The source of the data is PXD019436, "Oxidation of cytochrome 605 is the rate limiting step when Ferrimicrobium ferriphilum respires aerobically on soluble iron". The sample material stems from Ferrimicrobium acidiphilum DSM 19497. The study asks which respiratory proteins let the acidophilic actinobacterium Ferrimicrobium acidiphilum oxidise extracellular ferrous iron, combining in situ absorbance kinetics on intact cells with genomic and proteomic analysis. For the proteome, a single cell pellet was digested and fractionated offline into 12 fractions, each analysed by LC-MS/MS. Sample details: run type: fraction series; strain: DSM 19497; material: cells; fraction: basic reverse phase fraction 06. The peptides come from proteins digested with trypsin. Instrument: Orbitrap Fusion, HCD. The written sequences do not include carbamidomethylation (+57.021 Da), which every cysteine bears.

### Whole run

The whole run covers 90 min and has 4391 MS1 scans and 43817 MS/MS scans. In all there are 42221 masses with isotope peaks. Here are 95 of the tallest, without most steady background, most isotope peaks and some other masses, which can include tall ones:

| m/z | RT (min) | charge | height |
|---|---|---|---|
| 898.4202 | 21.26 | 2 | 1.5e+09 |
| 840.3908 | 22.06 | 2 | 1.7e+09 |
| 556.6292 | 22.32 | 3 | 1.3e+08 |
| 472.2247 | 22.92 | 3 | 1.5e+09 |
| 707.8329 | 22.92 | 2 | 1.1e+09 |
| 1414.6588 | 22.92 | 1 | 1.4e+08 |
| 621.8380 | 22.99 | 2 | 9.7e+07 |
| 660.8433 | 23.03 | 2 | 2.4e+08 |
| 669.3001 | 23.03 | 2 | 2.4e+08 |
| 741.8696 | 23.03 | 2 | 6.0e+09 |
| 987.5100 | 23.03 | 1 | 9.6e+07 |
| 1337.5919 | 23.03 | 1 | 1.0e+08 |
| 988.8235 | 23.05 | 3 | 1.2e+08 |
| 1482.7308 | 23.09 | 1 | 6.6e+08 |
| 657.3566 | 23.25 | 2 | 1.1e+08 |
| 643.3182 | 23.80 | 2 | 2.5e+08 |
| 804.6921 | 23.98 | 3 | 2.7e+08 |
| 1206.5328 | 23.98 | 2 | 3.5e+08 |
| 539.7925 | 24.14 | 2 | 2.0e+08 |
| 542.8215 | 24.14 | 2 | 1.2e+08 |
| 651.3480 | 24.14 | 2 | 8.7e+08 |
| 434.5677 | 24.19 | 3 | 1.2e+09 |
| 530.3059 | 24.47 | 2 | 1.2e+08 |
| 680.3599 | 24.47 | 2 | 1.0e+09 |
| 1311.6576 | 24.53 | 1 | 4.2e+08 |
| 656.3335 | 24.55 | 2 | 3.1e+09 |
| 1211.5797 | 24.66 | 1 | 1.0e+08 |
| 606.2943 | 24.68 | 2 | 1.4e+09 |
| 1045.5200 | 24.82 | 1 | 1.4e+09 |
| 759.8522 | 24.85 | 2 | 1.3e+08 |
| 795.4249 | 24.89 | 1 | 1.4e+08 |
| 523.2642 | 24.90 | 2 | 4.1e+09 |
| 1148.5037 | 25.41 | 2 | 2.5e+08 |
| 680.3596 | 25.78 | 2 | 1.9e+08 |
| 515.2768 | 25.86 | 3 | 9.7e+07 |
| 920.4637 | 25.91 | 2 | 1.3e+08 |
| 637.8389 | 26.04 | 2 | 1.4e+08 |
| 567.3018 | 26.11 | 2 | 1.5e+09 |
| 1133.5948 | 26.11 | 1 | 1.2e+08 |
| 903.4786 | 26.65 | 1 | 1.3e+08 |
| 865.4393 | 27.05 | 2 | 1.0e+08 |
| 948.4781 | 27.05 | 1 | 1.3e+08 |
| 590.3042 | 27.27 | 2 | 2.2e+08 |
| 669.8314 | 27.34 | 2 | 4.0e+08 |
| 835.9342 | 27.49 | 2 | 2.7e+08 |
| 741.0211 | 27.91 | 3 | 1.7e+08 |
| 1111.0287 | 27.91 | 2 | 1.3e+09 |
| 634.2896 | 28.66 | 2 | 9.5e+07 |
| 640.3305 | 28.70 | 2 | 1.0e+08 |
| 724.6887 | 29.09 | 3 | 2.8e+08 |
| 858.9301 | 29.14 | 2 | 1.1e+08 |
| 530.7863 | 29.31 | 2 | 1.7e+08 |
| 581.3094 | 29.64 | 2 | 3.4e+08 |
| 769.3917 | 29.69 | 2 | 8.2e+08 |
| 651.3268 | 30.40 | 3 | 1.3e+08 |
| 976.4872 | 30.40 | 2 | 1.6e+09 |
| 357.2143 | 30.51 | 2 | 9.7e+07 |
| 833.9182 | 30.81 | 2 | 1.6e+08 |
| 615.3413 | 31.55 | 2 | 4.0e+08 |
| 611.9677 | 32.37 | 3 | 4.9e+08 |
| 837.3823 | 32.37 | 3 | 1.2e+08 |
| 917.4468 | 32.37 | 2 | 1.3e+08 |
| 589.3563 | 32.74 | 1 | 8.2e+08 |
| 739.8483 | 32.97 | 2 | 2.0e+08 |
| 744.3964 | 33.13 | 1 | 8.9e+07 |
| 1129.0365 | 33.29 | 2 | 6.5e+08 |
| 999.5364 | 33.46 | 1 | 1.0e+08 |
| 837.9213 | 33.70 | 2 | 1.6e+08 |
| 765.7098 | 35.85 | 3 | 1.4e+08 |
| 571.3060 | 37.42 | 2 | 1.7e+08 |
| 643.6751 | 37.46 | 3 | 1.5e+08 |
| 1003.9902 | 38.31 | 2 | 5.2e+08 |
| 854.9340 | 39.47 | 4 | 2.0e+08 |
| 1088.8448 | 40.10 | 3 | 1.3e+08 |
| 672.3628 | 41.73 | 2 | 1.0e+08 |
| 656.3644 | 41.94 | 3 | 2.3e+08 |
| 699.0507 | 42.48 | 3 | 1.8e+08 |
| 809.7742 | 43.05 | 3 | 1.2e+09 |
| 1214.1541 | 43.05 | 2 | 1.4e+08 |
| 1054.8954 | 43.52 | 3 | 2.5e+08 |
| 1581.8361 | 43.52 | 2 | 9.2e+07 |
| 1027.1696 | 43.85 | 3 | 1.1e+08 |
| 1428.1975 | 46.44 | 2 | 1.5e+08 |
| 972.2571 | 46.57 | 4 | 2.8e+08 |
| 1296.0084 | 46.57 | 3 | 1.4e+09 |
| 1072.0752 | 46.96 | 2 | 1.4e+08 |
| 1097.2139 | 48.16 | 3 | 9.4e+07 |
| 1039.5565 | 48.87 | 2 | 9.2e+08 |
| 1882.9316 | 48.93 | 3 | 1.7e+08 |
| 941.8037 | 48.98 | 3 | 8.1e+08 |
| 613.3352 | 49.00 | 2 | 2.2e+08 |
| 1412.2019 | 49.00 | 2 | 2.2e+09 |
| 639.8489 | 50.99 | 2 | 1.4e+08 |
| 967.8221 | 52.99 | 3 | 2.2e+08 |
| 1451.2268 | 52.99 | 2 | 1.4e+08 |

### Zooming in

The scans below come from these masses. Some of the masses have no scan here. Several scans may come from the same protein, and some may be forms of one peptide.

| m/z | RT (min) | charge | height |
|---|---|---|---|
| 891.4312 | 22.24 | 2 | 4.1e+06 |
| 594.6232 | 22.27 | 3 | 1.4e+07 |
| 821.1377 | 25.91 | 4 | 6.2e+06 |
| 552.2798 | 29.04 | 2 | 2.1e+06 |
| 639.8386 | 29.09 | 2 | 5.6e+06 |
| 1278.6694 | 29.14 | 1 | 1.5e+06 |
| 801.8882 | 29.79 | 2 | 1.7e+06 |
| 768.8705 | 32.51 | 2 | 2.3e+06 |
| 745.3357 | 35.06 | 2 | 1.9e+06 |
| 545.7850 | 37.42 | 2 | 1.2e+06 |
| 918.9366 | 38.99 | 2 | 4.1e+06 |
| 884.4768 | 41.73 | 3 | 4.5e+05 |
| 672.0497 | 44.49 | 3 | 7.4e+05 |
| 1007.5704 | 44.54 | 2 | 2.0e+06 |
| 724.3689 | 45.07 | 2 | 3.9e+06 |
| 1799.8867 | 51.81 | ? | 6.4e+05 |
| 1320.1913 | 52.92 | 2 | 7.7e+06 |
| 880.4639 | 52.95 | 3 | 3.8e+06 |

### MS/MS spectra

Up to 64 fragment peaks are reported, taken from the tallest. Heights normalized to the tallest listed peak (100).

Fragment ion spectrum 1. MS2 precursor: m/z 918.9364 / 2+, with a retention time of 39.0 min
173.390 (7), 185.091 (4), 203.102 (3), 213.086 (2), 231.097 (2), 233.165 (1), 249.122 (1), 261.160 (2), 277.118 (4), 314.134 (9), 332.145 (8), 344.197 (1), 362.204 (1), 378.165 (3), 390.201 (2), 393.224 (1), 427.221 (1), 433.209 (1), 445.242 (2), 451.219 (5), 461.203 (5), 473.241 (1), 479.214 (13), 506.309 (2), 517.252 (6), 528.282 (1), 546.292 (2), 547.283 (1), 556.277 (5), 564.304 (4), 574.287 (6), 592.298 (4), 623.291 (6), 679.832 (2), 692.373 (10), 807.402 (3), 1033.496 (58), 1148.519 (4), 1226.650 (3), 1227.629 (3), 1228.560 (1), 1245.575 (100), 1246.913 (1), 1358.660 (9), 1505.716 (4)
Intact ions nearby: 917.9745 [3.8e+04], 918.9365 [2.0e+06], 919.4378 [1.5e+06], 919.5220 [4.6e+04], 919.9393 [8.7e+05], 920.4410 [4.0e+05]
Fragment annotation:
393.224	y3
506.309	y4
692.373	y6
807.402	y7
1033.496	y9
517.252	y9^2+
1148.519	y10
1245.575	y11
623.291	y11^2+
1358.660	y12
679.832	y12^2+
1505.716	y13
203.102	b2
332.145	b3
479.214	b4
592.298	b5
185.091	b2-H2O
314.134	b3-H2O
461.203	b4-H2O
574.287	b5-H2O
451.219	a4
564.304	a5
213.086	int. PD
231.097	int. TE
233.165	int. FL-CO
249.122	int. EF-CO
261.160	int. FL
277.118	int. EF
378.165	int. TEF
390.201	int. EFL
473.241	int. FLPD
Sequence: TTEFLPDPEDGQ[+0.9840]LAFR
Est. probability: 98%
Source protein: TIGR04255 family protein (FEAC_19840, A0A0D8FTJ7)

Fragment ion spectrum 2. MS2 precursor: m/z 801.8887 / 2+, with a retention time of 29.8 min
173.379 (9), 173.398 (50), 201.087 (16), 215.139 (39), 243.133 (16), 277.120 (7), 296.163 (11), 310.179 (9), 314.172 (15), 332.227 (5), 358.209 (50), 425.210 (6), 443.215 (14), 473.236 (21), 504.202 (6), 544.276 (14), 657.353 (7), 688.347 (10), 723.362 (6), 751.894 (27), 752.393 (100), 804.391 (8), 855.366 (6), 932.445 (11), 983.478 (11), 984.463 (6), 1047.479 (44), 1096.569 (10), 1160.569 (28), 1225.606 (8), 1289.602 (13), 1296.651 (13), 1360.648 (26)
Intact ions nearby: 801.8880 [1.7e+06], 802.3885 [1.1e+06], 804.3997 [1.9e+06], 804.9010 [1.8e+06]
Fragment annotation:
358.209	y3
473.236	y4
544.276	y5
657.353	y6
804.391	y7
932.445	y8
1047.479	y9
1160.569	y10
1289.602	y11
1360.648	y12
243.133	b2
314.172	b3
443.215	b4
983.478	y9-CH4SO
1096.569	y10-CH4SO
1225.606	y11-CH4SO
1296.651	y12-CH4SO
296.163	b3-H2O
425.210	b4-H2O
215.139	a2
201.087	int. AE
Sequence: EIAELDQM[+15.9949]LADPNK
Est. probability: 99%
Source protein: N-acetylglucosaminyl-diphospho-decaprenol L-rhamnosyltransferase (wbbL3, A0A0D8FVD5)

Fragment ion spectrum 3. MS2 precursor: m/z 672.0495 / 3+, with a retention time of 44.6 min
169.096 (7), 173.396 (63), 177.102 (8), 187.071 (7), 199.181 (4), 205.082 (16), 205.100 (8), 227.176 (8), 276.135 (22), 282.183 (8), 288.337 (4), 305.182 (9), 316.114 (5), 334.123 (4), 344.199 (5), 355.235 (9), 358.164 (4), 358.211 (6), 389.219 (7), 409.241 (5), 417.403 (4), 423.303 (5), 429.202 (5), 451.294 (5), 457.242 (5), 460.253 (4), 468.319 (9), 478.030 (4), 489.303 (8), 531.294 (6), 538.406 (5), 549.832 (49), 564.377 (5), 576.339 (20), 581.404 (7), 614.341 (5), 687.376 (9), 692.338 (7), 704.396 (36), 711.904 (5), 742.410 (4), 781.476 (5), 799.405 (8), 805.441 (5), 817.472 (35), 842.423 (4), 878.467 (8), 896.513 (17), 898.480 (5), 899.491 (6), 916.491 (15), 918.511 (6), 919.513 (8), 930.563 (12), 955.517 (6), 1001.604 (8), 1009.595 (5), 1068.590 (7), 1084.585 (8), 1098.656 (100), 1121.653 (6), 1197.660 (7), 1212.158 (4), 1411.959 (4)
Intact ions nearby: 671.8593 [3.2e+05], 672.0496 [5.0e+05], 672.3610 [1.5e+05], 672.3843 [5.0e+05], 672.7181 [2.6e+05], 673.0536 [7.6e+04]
Fragment annotation:
305.182	y3
489.303	y5
576.339	y6
704.396	y7
817.472	y8
409.241	y8^2+
930.563	y9
1001.604	y10
1098.656	y11
549.832	y11^2+
205.100	b2
276.135	b3
389.219	b4
460.253	b5
531.294	b6
916.491	b10
1084.585	b12
1197.660	b13
687.376	y7-NH3
896.513	y19-H2O^2+
799.405	b9-H2O
898.480	b10-H2O
177.102	a2
169.096	int. PA
199.181	int. IL-CO
227.176	int. IL
282.183	int. PAI
355.235	int. ILQ
899.491	b10-H2O isotope
Sequence: GFALAATQGVPAILQSAISAK
Est. probability: 99%
Source protein: Low-affinity putrescine importer PlaP (plaP2, A0A0D8FT58)

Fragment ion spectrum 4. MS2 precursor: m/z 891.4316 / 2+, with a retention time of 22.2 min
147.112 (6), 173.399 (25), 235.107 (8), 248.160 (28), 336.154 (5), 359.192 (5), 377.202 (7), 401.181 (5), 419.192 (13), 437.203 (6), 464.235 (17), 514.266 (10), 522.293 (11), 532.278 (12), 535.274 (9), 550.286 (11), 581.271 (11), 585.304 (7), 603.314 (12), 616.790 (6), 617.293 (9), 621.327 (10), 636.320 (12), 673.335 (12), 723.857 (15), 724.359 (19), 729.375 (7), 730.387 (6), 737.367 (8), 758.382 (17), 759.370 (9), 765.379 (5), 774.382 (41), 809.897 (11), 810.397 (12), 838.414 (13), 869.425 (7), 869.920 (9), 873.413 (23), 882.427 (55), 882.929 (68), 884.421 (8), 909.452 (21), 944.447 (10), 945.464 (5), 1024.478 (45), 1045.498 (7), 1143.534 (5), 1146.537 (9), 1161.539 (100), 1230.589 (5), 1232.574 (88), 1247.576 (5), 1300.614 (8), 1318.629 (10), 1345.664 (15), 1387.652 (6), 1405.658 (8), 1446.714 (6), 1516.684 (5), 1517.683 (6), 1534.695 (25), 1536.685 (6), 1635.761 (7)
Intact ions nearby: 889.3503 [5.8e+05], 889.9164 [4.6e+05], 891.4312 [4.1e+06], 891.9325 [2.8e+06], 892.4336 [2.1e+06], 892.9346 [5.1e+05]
Fragment annotation:
147.112	y1
248.160	y2
377.202	y3
464.235	y4
535.274	y5
636.320	y6
737.367	y7
838.414	y8
909.452	y9
1024.478	y10
1161.539	y11
581.271	y11^2+
1232.574	y12
616.790	y12^2+
1345.664	y13
673.335	y13^2+
1446.714	y14
723.857	y14^2+
774.382	y15^2+
809.897	y16^2+
235.107	b2
336.154	b3
437.203	b4
550.286	b5
621.327	b6
758.382	b7
873.413	b8
944.447	b9
1045.498	b10
1146.537	b11
1247.576	b12
1318.629	b13
1405.658	b14
1534.695	b15
1635.761	b16
359.192	y3-H2O
1143.534	y11-H2O
765.379	y15-H2O^2+
419.192	b4-H2O
532.278	b5-H2O
603.314	b6-H2O
1300.614	b13-H2O
1387.652	b14-H2O
1516.684	b15-H2O
522.293	a5
730.387	a7
882.427	parent-H2O^2+
882.929	parent-NH3^2+
617.293	y12^2+ isotope
724.359	y14^2+ isotope
810.397	y16^2+ isotope
1517.683	b15-H2O isotope
Sequence: YATTLAHDATTTASETK
Est. probability: 99%
Source protein: DUF948 domain-containing protein (FEAC_02930, A0A0D8FXP8)

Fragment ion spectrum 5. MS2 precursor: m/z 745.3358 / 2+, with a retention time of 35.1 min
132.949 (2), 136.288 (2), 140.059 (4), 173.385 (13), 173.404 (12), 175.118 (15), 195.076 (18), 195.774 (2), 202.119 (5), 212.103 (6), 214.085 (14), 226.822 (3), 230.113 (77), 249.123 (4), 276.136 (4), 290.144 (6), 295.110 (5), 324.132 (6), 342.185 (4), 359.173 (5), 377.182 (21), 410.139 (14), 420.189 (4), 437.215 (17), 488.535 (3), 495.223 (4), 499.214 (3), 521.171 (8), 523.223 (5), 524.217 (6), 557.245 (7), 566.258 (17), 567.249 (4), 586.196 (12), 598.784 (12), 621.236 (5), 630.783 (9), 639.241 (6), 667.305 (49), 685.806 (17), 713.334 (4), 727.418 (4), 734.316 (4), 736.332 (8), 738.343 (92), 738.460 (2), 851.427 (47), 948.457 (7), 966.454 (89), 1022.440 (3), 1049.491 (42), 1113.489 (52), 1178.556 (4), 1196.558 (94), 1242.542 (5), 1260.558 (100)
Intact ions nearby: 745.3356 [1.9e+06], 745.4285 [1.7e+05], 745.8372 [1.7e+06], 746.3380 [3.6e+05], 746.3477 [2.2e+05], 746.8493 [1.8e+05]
Fragment annotation:
175.118	y1
290.144	y2
437.215	y3
566.258	y4
667.305	y5
738.343	y6
851.427	y7
966.454	y8
1113.489	y9
557.245	y9^2+
1260.558	y10
630.783	y10^2+
230.113	b2
377.182	b3
524.217	b4
639.241	b5
420.189	y3-NH3
1049.491	y9-CH4SO
1196.558	y10-CH4SO
1242.542	y10-H2O
598.784	y10-CH4SO^2+
685.806	y11-H2O^2+
212.103	b2-H2O
359.173	b3-H2O
621.236	b5-H2O
734.316	b6-H2O
202.119	a2
713.334	parent-CH4SO^2+
736.332	parent-H2O^2+
276.136	int. QF
295.110	int. FM[+15.9949]
410.139	int. FM[+15.9949]D
523.223	int. FM[+15.9949]DL
Sequence: TQFM[+15.9949]DLATEFDR
Est. probability: 99%
Source protein: NAD dependent epimerase/dehydratase family protein (FEAC_10160, A0A0D8FYD1)

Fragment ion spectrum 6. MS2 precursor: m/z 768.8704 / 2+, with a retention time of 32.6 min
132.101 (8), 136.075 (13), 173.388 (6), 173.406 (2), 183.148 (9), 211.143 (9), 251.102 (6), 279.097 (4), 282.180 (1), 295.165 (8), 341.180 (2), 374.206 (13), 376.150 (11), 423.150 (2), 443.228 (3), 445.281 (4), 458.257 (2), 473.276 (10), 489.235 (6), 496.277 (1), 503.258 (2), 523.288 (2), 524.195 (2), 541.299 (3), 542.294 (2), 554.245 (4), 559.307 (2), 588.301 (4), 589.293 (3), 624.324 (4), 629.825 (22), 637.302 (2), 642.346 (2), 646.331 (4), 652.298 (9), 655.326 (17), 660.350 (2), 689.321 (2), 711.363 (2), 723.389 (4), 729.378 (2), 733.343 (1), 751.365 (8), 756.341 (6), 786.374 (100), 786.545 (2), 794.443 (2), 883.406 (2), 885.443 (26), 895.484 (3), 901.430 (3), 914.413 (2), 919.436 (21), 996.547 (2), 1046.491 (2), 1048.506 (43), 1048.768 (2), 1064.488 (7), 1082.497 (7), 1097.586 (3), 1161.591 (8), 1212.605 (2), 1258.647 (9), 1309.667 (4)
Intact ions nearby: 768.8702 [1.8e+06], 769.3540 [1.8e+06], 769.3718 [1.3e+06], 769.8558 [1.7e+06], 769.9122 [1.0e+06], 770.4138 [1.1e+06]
Fragment annotation:
503.258	y4
689.321	y6
786.374	y7
885.443	y8
443.228	y8^2+
1048.506	y9
1161.591	y10
1258.647	y11
629.825	y11^2+
711.363	y12^2+
279.097	b2
376.150	b3
489.235	b4
652.298	b5
751.365	b6
251.102	a2
183.148	int. PI-CO
211.143	int. PI
374.206	int. YPI
473.276	int. PIYV
136.075	immonium Y
Sequence: DYPIYVPGEQAER
Est. probability: 99%
Source protein: Anaerobic glycerol-3-phosphate dehydrogenase subunit C (glpC2, A0A0D8FUH6)

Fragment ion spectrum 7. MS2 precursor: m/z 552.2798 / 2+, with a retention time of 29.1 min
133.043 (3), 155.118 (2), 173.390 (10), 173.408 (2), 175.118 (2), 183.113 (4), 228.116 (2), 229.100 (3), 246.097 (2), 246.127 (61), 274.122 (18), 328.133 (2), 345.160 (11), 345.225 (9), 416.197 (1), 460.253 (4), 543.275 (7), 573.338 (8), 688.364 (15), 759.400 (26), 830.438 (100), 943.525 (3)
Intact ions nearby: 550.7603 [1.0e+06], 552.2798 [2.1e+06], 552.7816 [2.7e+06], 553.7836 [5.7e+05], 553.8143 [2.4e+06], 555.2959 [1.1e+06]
Fragment annotation:
175.118	y1
345.225	y3
460.253	y4
573.338	y5
688.364	y6
759.400	y7
830.438	y8
943.525	y9
274.122	b2
345.160	b3
416.197	b4
133.043	a1
246.127	a2
543.275	parent-H2O^2+
Sequence: CIAADIDGIR
Est. probability: 99%
Source protein: Exodeoxyribonuclease III (xthA, A0A0D8FS58)

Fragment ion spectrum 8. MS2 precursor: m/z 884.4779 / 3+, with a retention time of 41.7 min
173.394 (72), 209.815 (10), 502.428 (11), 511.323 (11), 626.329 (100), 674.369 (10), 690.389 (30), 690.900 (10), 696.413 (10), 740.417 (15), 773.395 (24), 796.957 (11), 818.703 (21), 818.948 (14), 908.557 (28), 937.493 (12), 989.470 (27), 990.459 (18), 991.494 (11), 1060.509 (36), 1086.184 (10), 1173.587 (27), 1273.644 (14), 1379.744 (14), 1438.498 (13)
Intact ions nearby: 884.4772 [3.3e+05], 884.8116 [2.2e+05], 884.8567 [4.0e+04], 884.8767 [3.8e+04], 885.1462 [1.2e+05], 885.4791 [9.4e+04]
Fragment annotation:
626.329	y5
773.395	y6
989.470	y8
1060.509	y9
1173.587	y10
511.323	b5
696.413	b8
908.557	b10
1379.744	b16
Sequence: LLQGVGGALVAANSGAVIADTFPPEQR
Est. probability: 90%
Source protein: Antiseptic resistance protein (qacA1, A0A0D8FS87)

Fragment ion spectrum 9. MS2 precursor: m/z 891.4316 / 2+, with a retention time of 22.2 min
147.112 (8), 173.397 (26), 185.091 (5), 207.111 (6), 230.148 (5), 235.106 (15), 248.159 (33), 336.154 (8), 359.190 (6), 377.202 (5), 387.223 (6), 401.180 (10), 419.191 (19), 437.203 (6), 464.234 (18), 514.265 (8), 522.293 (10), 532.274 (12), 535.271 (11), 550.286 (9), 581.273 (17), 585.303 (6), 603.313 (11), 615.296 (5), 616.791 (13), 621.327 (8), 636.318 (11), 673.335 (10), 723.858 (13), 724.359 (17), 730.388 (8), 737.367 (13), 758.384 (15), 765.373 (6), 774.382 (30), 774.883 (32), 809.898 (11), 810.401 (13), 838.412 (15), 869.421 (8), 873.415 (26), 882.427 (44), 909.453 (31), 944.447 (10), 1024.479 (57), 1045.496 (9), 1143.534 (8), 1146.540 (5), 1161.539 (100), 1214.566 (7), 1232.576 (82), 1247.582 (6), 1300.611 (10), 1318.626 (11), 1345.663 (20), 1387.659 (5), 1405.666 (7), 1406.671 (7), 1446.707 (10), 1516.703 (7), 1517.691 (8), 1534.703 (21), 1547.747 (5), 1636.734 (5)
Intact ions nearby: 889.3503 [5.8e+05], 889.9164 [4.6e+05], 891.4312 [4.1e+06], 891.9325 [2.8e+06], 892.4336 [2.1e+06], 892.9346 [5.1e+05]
Same precursor as scan 4 and at about the same time. Recurring here: scan 4's y12, y12^2+, y13, y13^2+, y14, y14^2+, y15^2+ and y16^2+.
Fragment annotation:
147.112	y1
248.159	y2
377.202	y3
464.234	y4
535.271	y5
636.318	y6
737.367	y7
838.412	y8
909.453	y9
1024.479	y10
1161.539	y11
581.273	y11^2+
1232.576	y12
616.791	y12^2+
1345.663	y13
673.335	y13^2+
1446.707	y14
723.858	y14^2+
1547.747	y15
774.382	y15^2+
809.898	y16^2+
235.106	b2
336.154	b3
437.203	b4
550.286	b5
621.327	b6
758.384	b7
873.415	b8
944.447	b9
1045.496	b10
1146.540	b11
1247.582	b12
1318.626	b13
1405.666	b14
1534.703	b15
230.148	y2-H2O
359.190	y3-H2O
1143.534	y11-H2O
1214.566	y12-H2O
765.373	y15-H2O^2+
419.191	b4-H2O
532.274	b5-H2O
603.313	b6-H2O
615.296	b12-H2O^2+
1300.611	b13-H2O
1387.659	b14-H2O
1516.703	b15-H2O
207.111	a2
522.293	a5
730.388	a7
882.427	parent-H2O^2+
387.223	int. ATTL
724.359	y14^2+ isotope
774.883	y15^2+ isotope
810.401	y16^2+ isotope
1406.671	b14 isotope
Sequence: YATTLAHDATTTASETK
Est. probability: 99%
Source protein: DUF948 domain-containing protein (FEAC_02930, A0A0D8FXP8)

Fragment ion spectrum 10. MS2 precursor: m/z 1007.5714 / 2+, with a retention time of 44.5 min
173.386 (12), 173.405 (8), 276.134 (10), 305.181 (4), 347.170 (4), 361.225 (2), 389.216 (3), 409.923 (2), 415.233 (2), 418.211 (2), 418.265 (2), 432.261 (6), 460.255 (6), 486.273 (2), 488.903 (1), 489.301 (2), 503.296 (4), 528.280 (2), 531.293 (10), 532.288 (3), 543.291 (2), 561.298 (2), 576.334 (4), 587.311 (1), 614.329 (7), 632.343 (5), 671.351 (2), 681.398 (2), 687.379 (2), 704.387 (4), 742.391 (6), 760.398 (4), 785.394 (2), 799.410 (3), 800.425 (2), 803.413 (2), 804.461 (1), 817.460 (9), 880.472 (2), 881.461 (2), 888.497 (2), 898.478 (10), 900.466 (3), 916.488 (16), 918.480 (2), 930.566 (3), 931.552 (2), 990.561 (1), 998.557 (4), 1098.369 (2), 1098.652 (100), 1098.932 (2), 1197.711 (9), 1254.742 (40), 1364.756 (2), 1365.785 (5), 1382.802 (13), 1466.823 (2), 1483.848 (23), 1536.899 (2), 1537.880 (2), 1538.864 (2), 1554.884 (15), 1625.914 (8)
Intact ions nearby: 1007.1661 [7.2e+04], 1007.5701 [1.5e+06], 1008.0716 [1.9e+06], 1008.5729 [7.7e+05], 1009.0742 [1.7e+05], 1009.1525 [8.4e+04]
Same neutral mass as scan 3, in a different charge state and at about the same time. Shared peaks include that scan's b6, b10, y3, y5, y6, y7, y9 and y11.
Fragment annotation:
305.181	y3
418.265	y4
489.301	y5
576.334	y6
704.387	y7
930.566	y9
1098.652	y11
1197.711	y12
1254.742	y13
1382.802	y14
1483.848	y15
1554.884	y16
1625.914	y17
276.134	b3
389.216	b4
460.255	b5
531.293	b6
632.343	b7
760.398	b8
916.488	b10
1365.785	y14-NH3
1466.823	y15-NH3
804.461	y17-H2O^2+
614.329	b7-H2O
742.391	b8-H2O
799.410	b9-H2O
898.478	b10-H2O
361.225	a4
432.261	a5
503.296	a6
888.497	a10
998.557	parent-H2O^2+
Sequence: GFALAATQGVPAILQSAISAK
Est. probability: 99%
Source protein: Low-affinity putrescine importer PlaP (plaP2, A0A0D8FT58)

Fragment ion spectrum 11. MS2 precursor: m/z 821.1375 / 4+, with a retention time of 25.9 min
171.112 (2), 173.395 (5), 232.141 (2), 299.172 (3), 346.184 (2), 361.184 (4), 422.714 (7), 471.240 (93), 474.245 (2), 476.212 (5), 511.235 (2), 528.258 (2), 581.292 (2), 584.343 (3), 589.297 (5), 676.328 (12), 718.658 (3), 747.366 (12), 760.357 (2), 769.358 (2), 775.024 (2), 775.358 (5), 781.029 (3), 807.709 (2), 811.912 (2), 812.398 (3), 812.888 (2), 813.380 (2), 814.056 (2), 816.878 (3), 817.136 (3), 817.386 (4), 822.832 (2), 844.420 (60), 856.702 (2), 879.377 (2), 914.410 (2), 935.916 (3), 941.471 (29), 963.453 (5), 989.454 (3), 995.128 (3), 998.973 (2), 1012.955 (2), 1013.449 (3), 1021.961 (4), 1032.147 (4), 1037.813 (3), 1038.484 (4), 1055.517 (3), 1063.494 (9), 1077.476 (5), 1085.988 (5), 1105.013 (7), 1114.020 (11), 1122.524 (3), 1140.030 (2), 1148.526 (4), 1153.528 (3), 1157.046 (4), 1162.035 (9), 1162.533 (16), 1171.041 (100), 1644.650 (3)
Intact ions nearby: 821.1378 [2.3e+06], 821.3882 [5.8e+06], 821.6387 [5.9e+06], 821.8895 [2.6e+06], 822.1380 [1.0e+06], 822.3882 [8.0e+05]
Fragment annotation: no ion series assigned
Sequence: not identified

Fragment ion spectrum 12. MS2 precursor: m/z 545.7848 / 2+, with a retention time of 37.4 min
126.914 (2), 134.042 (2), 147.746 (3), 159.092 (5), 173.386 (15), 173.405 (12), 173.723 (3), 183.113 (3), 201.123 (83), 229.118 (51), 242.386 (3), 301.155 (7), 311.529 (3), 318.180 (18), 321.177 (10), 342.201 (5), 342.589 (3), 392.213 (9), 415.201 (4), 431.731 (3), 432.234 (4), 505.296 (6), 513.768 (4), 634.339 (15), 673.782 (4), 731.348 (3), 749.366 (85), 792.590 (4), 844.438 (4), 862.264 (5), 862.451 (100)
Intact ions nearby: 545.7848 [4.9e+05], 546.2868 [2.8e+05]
Fragment annotation:
321.177	y3
392.213	y4
505.296	y5
634.339	y6
749.366	y7
862.451	y8
431.731	y8^2+
229.118	b2
342.201	b3
844.438	y8-H2O
201.123	a2
Sequence: DLLDELASSK
Est. probability: 99%
Source protein: N-acetylglucosaminyl-diphospho-decaprenol L-rhamnosyltransferase (wbbL3, A0A0D8FVD5)

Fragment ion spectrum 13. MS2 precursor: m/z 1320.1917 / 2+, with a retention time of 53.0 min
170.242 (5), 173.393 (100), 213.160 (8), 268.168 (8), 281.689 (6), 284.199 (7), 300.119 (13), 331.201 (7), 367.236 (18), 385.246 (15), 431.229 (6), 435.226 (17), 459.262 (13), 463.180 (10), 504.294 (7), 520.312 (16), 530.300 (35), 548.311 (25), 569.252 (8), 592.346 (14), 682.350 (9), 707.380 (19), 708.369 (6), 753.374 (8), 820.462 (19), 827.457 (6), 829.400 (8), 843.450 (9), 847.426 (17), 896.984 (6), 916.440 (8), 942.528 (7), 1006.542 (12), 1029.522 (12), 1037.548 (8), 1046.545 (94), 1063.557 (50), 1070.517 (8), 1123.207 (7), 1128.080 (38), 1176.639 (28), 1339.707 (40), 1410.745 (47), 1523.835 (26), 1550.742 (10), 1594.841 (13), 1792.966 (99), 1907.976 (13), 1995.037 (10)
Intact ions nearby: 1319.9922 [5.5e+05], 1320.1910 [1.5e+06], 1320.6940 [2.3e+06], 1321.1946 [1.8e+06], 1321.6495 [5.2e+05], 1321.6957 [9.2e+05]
Fragment annotation:
592.346	y5
707.380	y6
820.462	y7
1006.542	y8
1063.557	y9
1176.639	y10
1339.707	y11
1410.745	y12
1523.835	y13
1792.966	y16
896.984	y16^2+
1907.976	y17
1995.037	y18
1046.545	y19^2+
1128.080	y20^2+
213.160	b2
284.199	b3
385.246	b4
548.311	b5
847.426	b8
1037.548	y19-H2O^2+
367.236	b4-H2O
530.300	b5-H2O
829.400	b8-H2O
520.312	a5
300.119	int. PSD
Sequence: VLATYPSDPTALAYLGWIDFNLAK
Est. probability: 99%
Source protein: Cytochrome c-type biogenesis protein (ccmH, A0A0D8FSW8)

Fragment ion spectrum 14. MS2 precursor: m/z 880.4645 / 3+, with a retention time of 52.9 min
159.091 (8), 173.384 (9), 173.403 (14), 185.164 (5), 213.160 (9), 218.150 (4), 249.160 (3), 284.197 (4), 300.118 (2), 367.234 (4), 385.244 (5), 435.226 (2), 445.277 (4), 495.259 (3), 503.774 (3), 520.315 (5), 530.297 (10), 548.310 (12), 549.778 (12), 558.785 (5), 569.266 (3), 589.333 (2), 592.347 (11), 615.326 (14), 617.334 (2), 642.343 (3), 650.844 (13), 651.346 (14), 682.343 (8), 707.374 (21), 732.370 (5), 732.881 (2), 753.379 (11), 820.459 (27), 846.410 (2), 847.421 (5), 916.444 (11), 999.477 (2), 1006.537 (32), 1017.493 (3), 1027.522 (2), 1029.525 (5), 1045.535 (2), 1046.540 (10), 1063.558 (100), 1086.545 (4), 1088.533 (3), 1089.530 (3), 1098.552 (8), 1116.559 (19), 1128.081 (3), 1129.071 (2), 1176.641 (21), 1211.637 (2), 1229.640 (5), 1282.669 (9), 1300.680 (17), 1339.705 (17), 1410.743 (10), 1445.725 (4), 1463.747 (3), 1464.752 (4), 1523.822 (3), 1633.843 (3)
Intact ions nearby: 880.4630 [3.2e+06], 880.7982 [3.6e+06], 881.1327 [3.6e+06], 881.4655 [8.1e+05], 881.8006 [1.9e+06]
Same neutral mass as scan 13, in a different charge state and at about the same time. Shared peaks include that scan's y8, y9, y10, y11, y12, y13, y19^2+ and y20^2+.
Fragment annotation:
218.150	y2
445.277	y4
592.347	y5
707.374	y6
820.459	y7
1006.537	y8
503.774	y8^2+
1063.558	y9
1176.641	y10
1339.705	y11
1410.743	y12
1523.822	y13
1046.540	y19^2+
1128.081	y20^2+
213.160	b2
284.197	b3
385.244	b4
548.310	b5
847.421	b8
1045.535	b10
1116.559	b11
1229.640	b12
1300.680	b13
1463.747	b14
1633.843	b16
495.259	y8-NH3^2+
367.234	b4-H2O
530.297	b5-H2O
1027.522	b10-H2O
1098.552	b11-H2O
1211.637	b12-H2O
1282.669	b13-H2O
1445.725	b14-H2O
185.164	a2
520.315	a5
300.118	int. PSD
617.334	int. PTALAY
159.091	immonium W
1464.752	b14 isotope
Sequence: VLATYPSDPTALAYLGWIDFNLAK
Est. probability: 99%
Source protein: Cytochrome c-type biogenesis protein (ccmH, A0A0D8FSW8)

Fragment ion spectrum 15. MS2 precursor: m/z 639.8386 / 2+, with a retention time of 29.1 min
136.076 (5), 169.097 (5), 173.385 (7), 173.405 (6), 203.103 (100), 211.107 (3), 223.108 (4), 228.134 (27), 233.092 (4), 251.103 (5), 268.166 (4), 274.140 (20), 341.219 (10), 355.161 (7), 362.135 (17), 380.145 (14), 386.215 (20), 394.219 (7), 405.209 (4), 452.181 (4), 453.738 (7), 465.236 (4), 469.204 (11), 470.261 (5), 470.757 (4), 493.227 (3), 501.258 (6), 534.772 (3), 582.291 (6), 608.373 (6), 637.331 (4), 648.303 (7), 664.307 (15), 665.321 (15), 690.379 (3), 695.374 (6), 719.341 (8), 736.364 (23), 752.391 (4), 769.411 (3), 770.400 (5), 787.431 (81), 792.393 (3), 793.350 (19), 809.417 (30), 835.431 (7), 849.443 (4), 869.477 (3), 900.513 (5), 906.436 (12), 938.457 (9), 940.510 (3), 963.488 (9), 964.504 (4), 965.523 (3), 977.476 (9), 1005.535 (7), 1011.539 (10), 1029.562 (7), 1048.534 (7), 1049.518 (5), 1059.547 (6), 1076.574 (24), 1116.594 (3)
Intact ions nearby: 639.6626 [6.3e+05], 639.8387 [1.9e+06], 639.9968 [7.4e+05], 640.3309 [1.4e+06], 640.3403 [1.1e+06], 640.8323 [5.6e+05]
Fragment annotation:
203.103	y2
274.140	y3
470.261	y5
938.457	y9
228.134	b2
341.219	b3
695.374	b6
809.417	b7
1005.535	b9
1076.574	b10
211.107	b2-NH3
792.393	b7-NH3
1059.547	b10-NH3
268.166	int. PVA
355.161	int. PEQ
469.204	int. PEQN
665.321	int. PEQNPV
Sequence: VQIPEQNPVAPS
Est. probability: 99%
Source protein: NADH-quinone oxidoreductase subunit 5 (nqo5, A0A0D8FWJ9)

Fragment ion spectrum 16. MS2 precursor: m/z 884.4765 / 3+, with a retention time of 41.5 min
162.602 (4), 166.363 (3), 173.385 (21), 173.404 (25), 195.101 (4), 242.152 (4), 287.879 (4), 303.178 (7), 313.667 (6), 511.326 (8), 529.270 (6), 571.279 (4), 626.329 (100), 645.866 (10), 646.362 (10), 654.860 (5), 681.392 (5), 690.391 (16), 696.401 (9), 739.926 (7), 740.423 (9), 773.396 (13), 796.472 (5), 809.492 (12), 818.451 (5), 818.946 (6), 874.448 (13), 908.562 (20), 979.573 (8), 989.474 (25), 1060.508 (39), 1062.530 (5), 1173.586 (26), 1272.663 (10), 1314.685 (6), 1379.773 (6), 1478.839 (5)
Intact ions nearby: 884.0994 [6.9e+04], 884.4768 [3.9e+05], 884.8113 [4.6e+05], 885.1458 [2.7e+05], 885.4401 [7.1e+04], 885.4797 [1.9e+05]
The same precursor as scan 8 and at about the same time. Shared peaks include that scan's b8, b10, b16, y5, y6, y8, y9 and y10.
Fragment annotation:
303.178	y2
529.270	y4
626.329	y5
313.667	y5^2+
773.396	y6
874.448	y7
989.474	y8
1060.508	y9
1173.586	y10
1272.663	y11
511.326	b5
696.401	b8
809.492	b9
908.562	b10
1379.773	b16
1478.839	b17
1062.530	y22-NH3^2+
242.152	int. LQ
Sequence: LLQGVGGALVAANSGAVIADTFPPEQR
Est. probability: 99%
Source protein: Antiseptic resistance protein (qacA1, A0A0D8FS87)

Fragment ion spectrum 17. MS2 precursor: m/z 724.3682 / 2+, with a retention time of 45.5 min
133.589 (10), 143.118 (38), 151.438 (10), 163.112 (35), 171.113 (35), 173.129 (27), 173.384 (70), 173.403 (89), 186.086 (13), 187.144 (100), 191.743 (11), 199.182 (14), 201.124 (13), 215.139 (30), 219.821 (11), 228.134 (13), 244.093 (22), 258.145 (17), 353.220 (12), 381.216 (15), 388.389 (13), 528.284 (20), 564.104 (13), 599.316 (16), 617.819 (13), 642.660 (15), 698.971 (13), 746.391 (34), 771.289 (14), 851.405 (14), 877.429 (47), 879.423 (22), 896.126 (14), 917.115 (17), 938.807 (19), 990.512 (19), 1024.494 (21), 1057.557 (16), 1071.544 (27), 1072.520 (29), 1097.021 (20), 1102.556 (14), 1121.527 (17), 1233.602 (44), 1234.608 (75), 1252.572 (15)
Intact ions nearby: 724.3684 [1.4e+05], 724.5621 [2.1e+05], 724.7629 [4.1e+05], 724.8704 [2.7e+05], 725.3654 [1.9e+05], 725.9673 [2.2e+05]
Fragment annotation:
381.216	y3
528.284	y4
599.316	y5
746.391	y6
877.429	y7
990.512	y8
1233.602	y10
215.139	b2
201.124	y2-NH3
187.144	a2
Sequence: TLDQLMFAFYAK
Est. probability: 99%
Source protein: NAD dependent epimerase/dehydratase family protein (FEAC_10160, A0A0D8FYD1)

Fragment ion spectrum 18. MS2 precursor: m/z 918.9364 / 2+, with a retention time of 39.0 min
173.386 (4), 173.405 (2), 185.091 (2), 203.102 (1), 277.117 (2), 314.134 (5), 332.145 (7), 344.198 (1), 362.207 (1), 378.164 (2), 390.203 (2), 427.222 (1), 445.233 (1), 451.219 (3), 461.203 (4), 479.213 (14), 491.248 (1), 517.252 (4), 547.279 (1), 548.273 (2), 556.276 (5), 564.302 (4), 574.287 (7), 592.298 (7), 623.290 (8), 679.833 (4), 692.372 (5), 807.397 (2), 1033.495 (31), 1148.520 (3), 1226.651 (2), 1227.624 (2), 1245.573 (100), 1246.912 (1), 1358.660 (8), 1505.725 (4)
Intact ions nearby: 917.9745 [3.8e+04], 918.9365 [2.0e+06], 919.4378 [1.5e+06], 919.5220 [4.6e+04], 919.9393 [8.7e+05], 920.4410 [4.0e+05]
Same precursor as scan 1 and at about the same time. Shared peaks include that scan's y9, y9^2+, y10, y11, y11^2+, y12, y12^2+ and y13.
Fragment annotation:
692.372	y6
807.397	y7
1033.495	y9
517.252	y9^2+
1148.520	y10
1245.573	y11
623.290	y11^2+
1358.660	y12
679.833	y12^2+
1505.725	y13
203.102	b2
332.145	b3
479.213	b4
592.298	b5
185.091	b2-H2O
314.134	b3-H2O
461.203	b4-H2O
574.287	b5-H2O
451.219	a4
564.302	a5
277.117	int. EF
378.164	int. TEF
390.203	int. EFL
491.248	int. TEFL
Sequence: TTEFLPDPEDGQ[+0.9840]LAFR
Est. probability: 90%
Source protein: TIGR04255 family protein (FEAC_19840, A0A0D8FTJ7)

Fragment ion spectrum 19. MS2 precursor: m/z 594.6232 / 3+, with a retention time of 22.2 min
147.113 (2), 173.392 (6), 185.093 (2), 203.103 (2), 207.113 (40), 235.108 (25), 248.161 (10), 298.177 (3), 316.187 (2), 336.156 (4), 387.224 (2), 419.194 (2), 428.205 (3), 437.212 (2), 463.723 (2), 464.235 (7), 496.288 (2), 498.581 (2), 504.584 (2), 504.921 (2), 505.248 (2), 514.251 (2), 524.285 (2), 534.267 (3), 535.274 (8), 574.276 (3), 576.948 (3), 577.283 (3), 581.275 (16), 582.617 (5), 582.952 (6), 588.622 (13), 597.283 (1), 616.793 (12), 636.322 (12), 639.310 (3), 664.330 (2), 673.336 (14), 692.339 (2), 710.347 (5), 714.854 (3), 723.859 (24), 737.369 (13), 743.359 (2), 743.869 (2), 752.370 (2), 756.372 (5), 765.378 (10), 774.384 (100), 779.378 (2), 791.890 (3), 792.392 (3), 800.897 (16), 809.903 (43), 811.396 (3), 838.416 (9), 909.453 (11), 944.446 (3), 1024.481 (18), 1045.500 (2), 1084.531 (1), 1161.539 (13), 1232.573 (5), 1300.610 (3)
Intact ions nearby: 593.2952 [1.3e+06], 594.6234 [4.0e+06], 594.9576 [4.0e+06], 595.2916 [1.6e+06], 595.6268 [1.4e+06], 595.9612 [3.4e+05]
The same neutral mass as scan 4, in a different charge state and at about the same time. Recurring here: that scan's y11, y11^2+, y12, y12^2+, y13^2+, y14^2+, y15^2+ and y16^2+.
Fragment annotation:
147.113	y1
248.161	y2
464.235	y4
535.274	y5
636.322	y6
737.369	y7
838.416	y8
909.453	y9
1024.481	y10
1161.539	y11
581.275	y11^2+
1232.573	y12
616.793	y12^2+
673.336	y13^2+
723.859	y14^2+
774.384	y15^2+
809.903	y16^2+
235.108	b2
336.156	b3
437.212	b8^2+
944.446	b9
1045.500	b10
664.330	y13-H2O^2+
714.854	y14-H2O^2+
765.378	y15-H2O^2+
800.897	y16-H2O^2+
419.194	b4-H2O
428.205	b8-H2O^2+
463.723	b9-H2O^2+
514.251	b10-H2O^2+
1300.610	b13-H2O
207.113	a2
588.622	parent-H2O^3+
185.093	int. TT-H2O
203.103	int. TT
298.177	int. TTL-H2O
316.187	int. TTL
387.224	int. ATTL
Sequence: YATTLAHDATTTASETK
Est. probability: 99%
Source protein: DUF948 domain-containing protein (FEAC_02930, A0A0D8FXP8)

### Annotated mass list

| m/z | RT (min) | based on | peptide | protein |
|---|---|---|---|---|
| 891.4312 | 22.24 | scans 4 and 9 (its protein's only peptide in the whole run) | YATTLAHDATTTASETK | DUF948 domain-containing protein (A0A0D8FXP8) (rests on one peptide) |
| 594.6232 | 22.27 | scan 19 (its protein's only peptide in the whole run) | YATTLAHDATTTASETK | DUF948 domain-containing protein (A0A0D8FXP8) (rests on one peptide) |
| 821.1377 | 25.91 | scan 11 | unlabelled | - |
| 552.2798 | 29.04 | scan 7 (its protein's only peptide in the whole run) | CIAADIDGIR | xthA (rests on one peptide) |
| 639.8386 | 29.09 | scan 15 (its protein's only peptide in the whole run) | VQIPEQNPVAPS | nqo5 (rests on one peptide) |
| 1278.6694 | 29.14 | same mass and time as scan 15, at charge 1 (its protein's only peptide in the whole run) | VQIPEQNPVAPS | nqo5 (rests on one peptide) |
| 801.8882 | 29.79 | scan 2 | EIAELDQM[+15.9949]LADPNK | wbbL3 |
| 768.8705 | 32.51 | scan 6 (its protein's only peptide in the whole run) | DYPIYVPGEQAER | glpC2 (rests on one peptide) |
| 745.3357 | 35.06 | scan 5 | TQFM[+15.9949]DLATEFDR | NAD dependent epimerase/dehydratase family protein (A0A0D8FYD1) |
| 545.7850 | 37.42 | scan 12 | DLLDELASSK | wbbL3 |
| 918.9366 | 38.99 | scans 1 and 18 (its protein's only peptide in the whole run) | TTEFLPDPEDGQ[+0.9840]LAFR | TIGR04255 family protein (A0A0D8FTJ7) (rests on one peptide) |
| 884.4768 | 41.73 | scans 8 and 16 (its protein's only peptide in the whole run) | LLQGVGGALVAANSGAVIADTFPPEQR | qacA1 (rests on one peptide) |
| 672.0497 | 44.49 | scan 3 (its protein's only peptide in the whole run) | GFALAATQGVPAILQSAISAK | plaP2 (rests on one peptide) |
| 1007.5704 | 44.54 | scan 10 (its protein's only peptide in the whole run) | GFALAATQGVPAILQSAISAK | plaP2 (rests on one peptide) |
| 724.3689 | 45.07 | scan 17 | TLDQLMFAFYAK | NAD dependent epimerase/dehydratase family protein (A0A0D8FYD1) |
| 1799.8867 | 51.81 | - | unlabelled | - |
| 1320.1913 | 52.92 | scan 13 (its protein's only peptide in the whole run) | VLATYPSDPTALAYLGWIDFNLAK | ccmH (rests on one peptide) |
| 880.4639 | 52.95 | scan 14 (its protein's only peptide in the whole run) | VLATYPSDPTALAYLGWIDFNLAK | ccmH (rests on one peptide) |

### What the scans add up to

- Scans 2 and 12: 2 peptides of N-acetylglucosaminyl-diphospho-decaprenol L-rhamnosyltransferase (wbbL3, A0A0D8FVD5). These scans cover residues 44-57 and 72-81 of its 779 residues.
- Scans 5 and 17: 2 peptides of NAD dependent epimerase/dehydratase family protein (FEAC_10160, A0A0D8FYD1). These scans cover residues 43-54 and 167-178 of its 365 residues.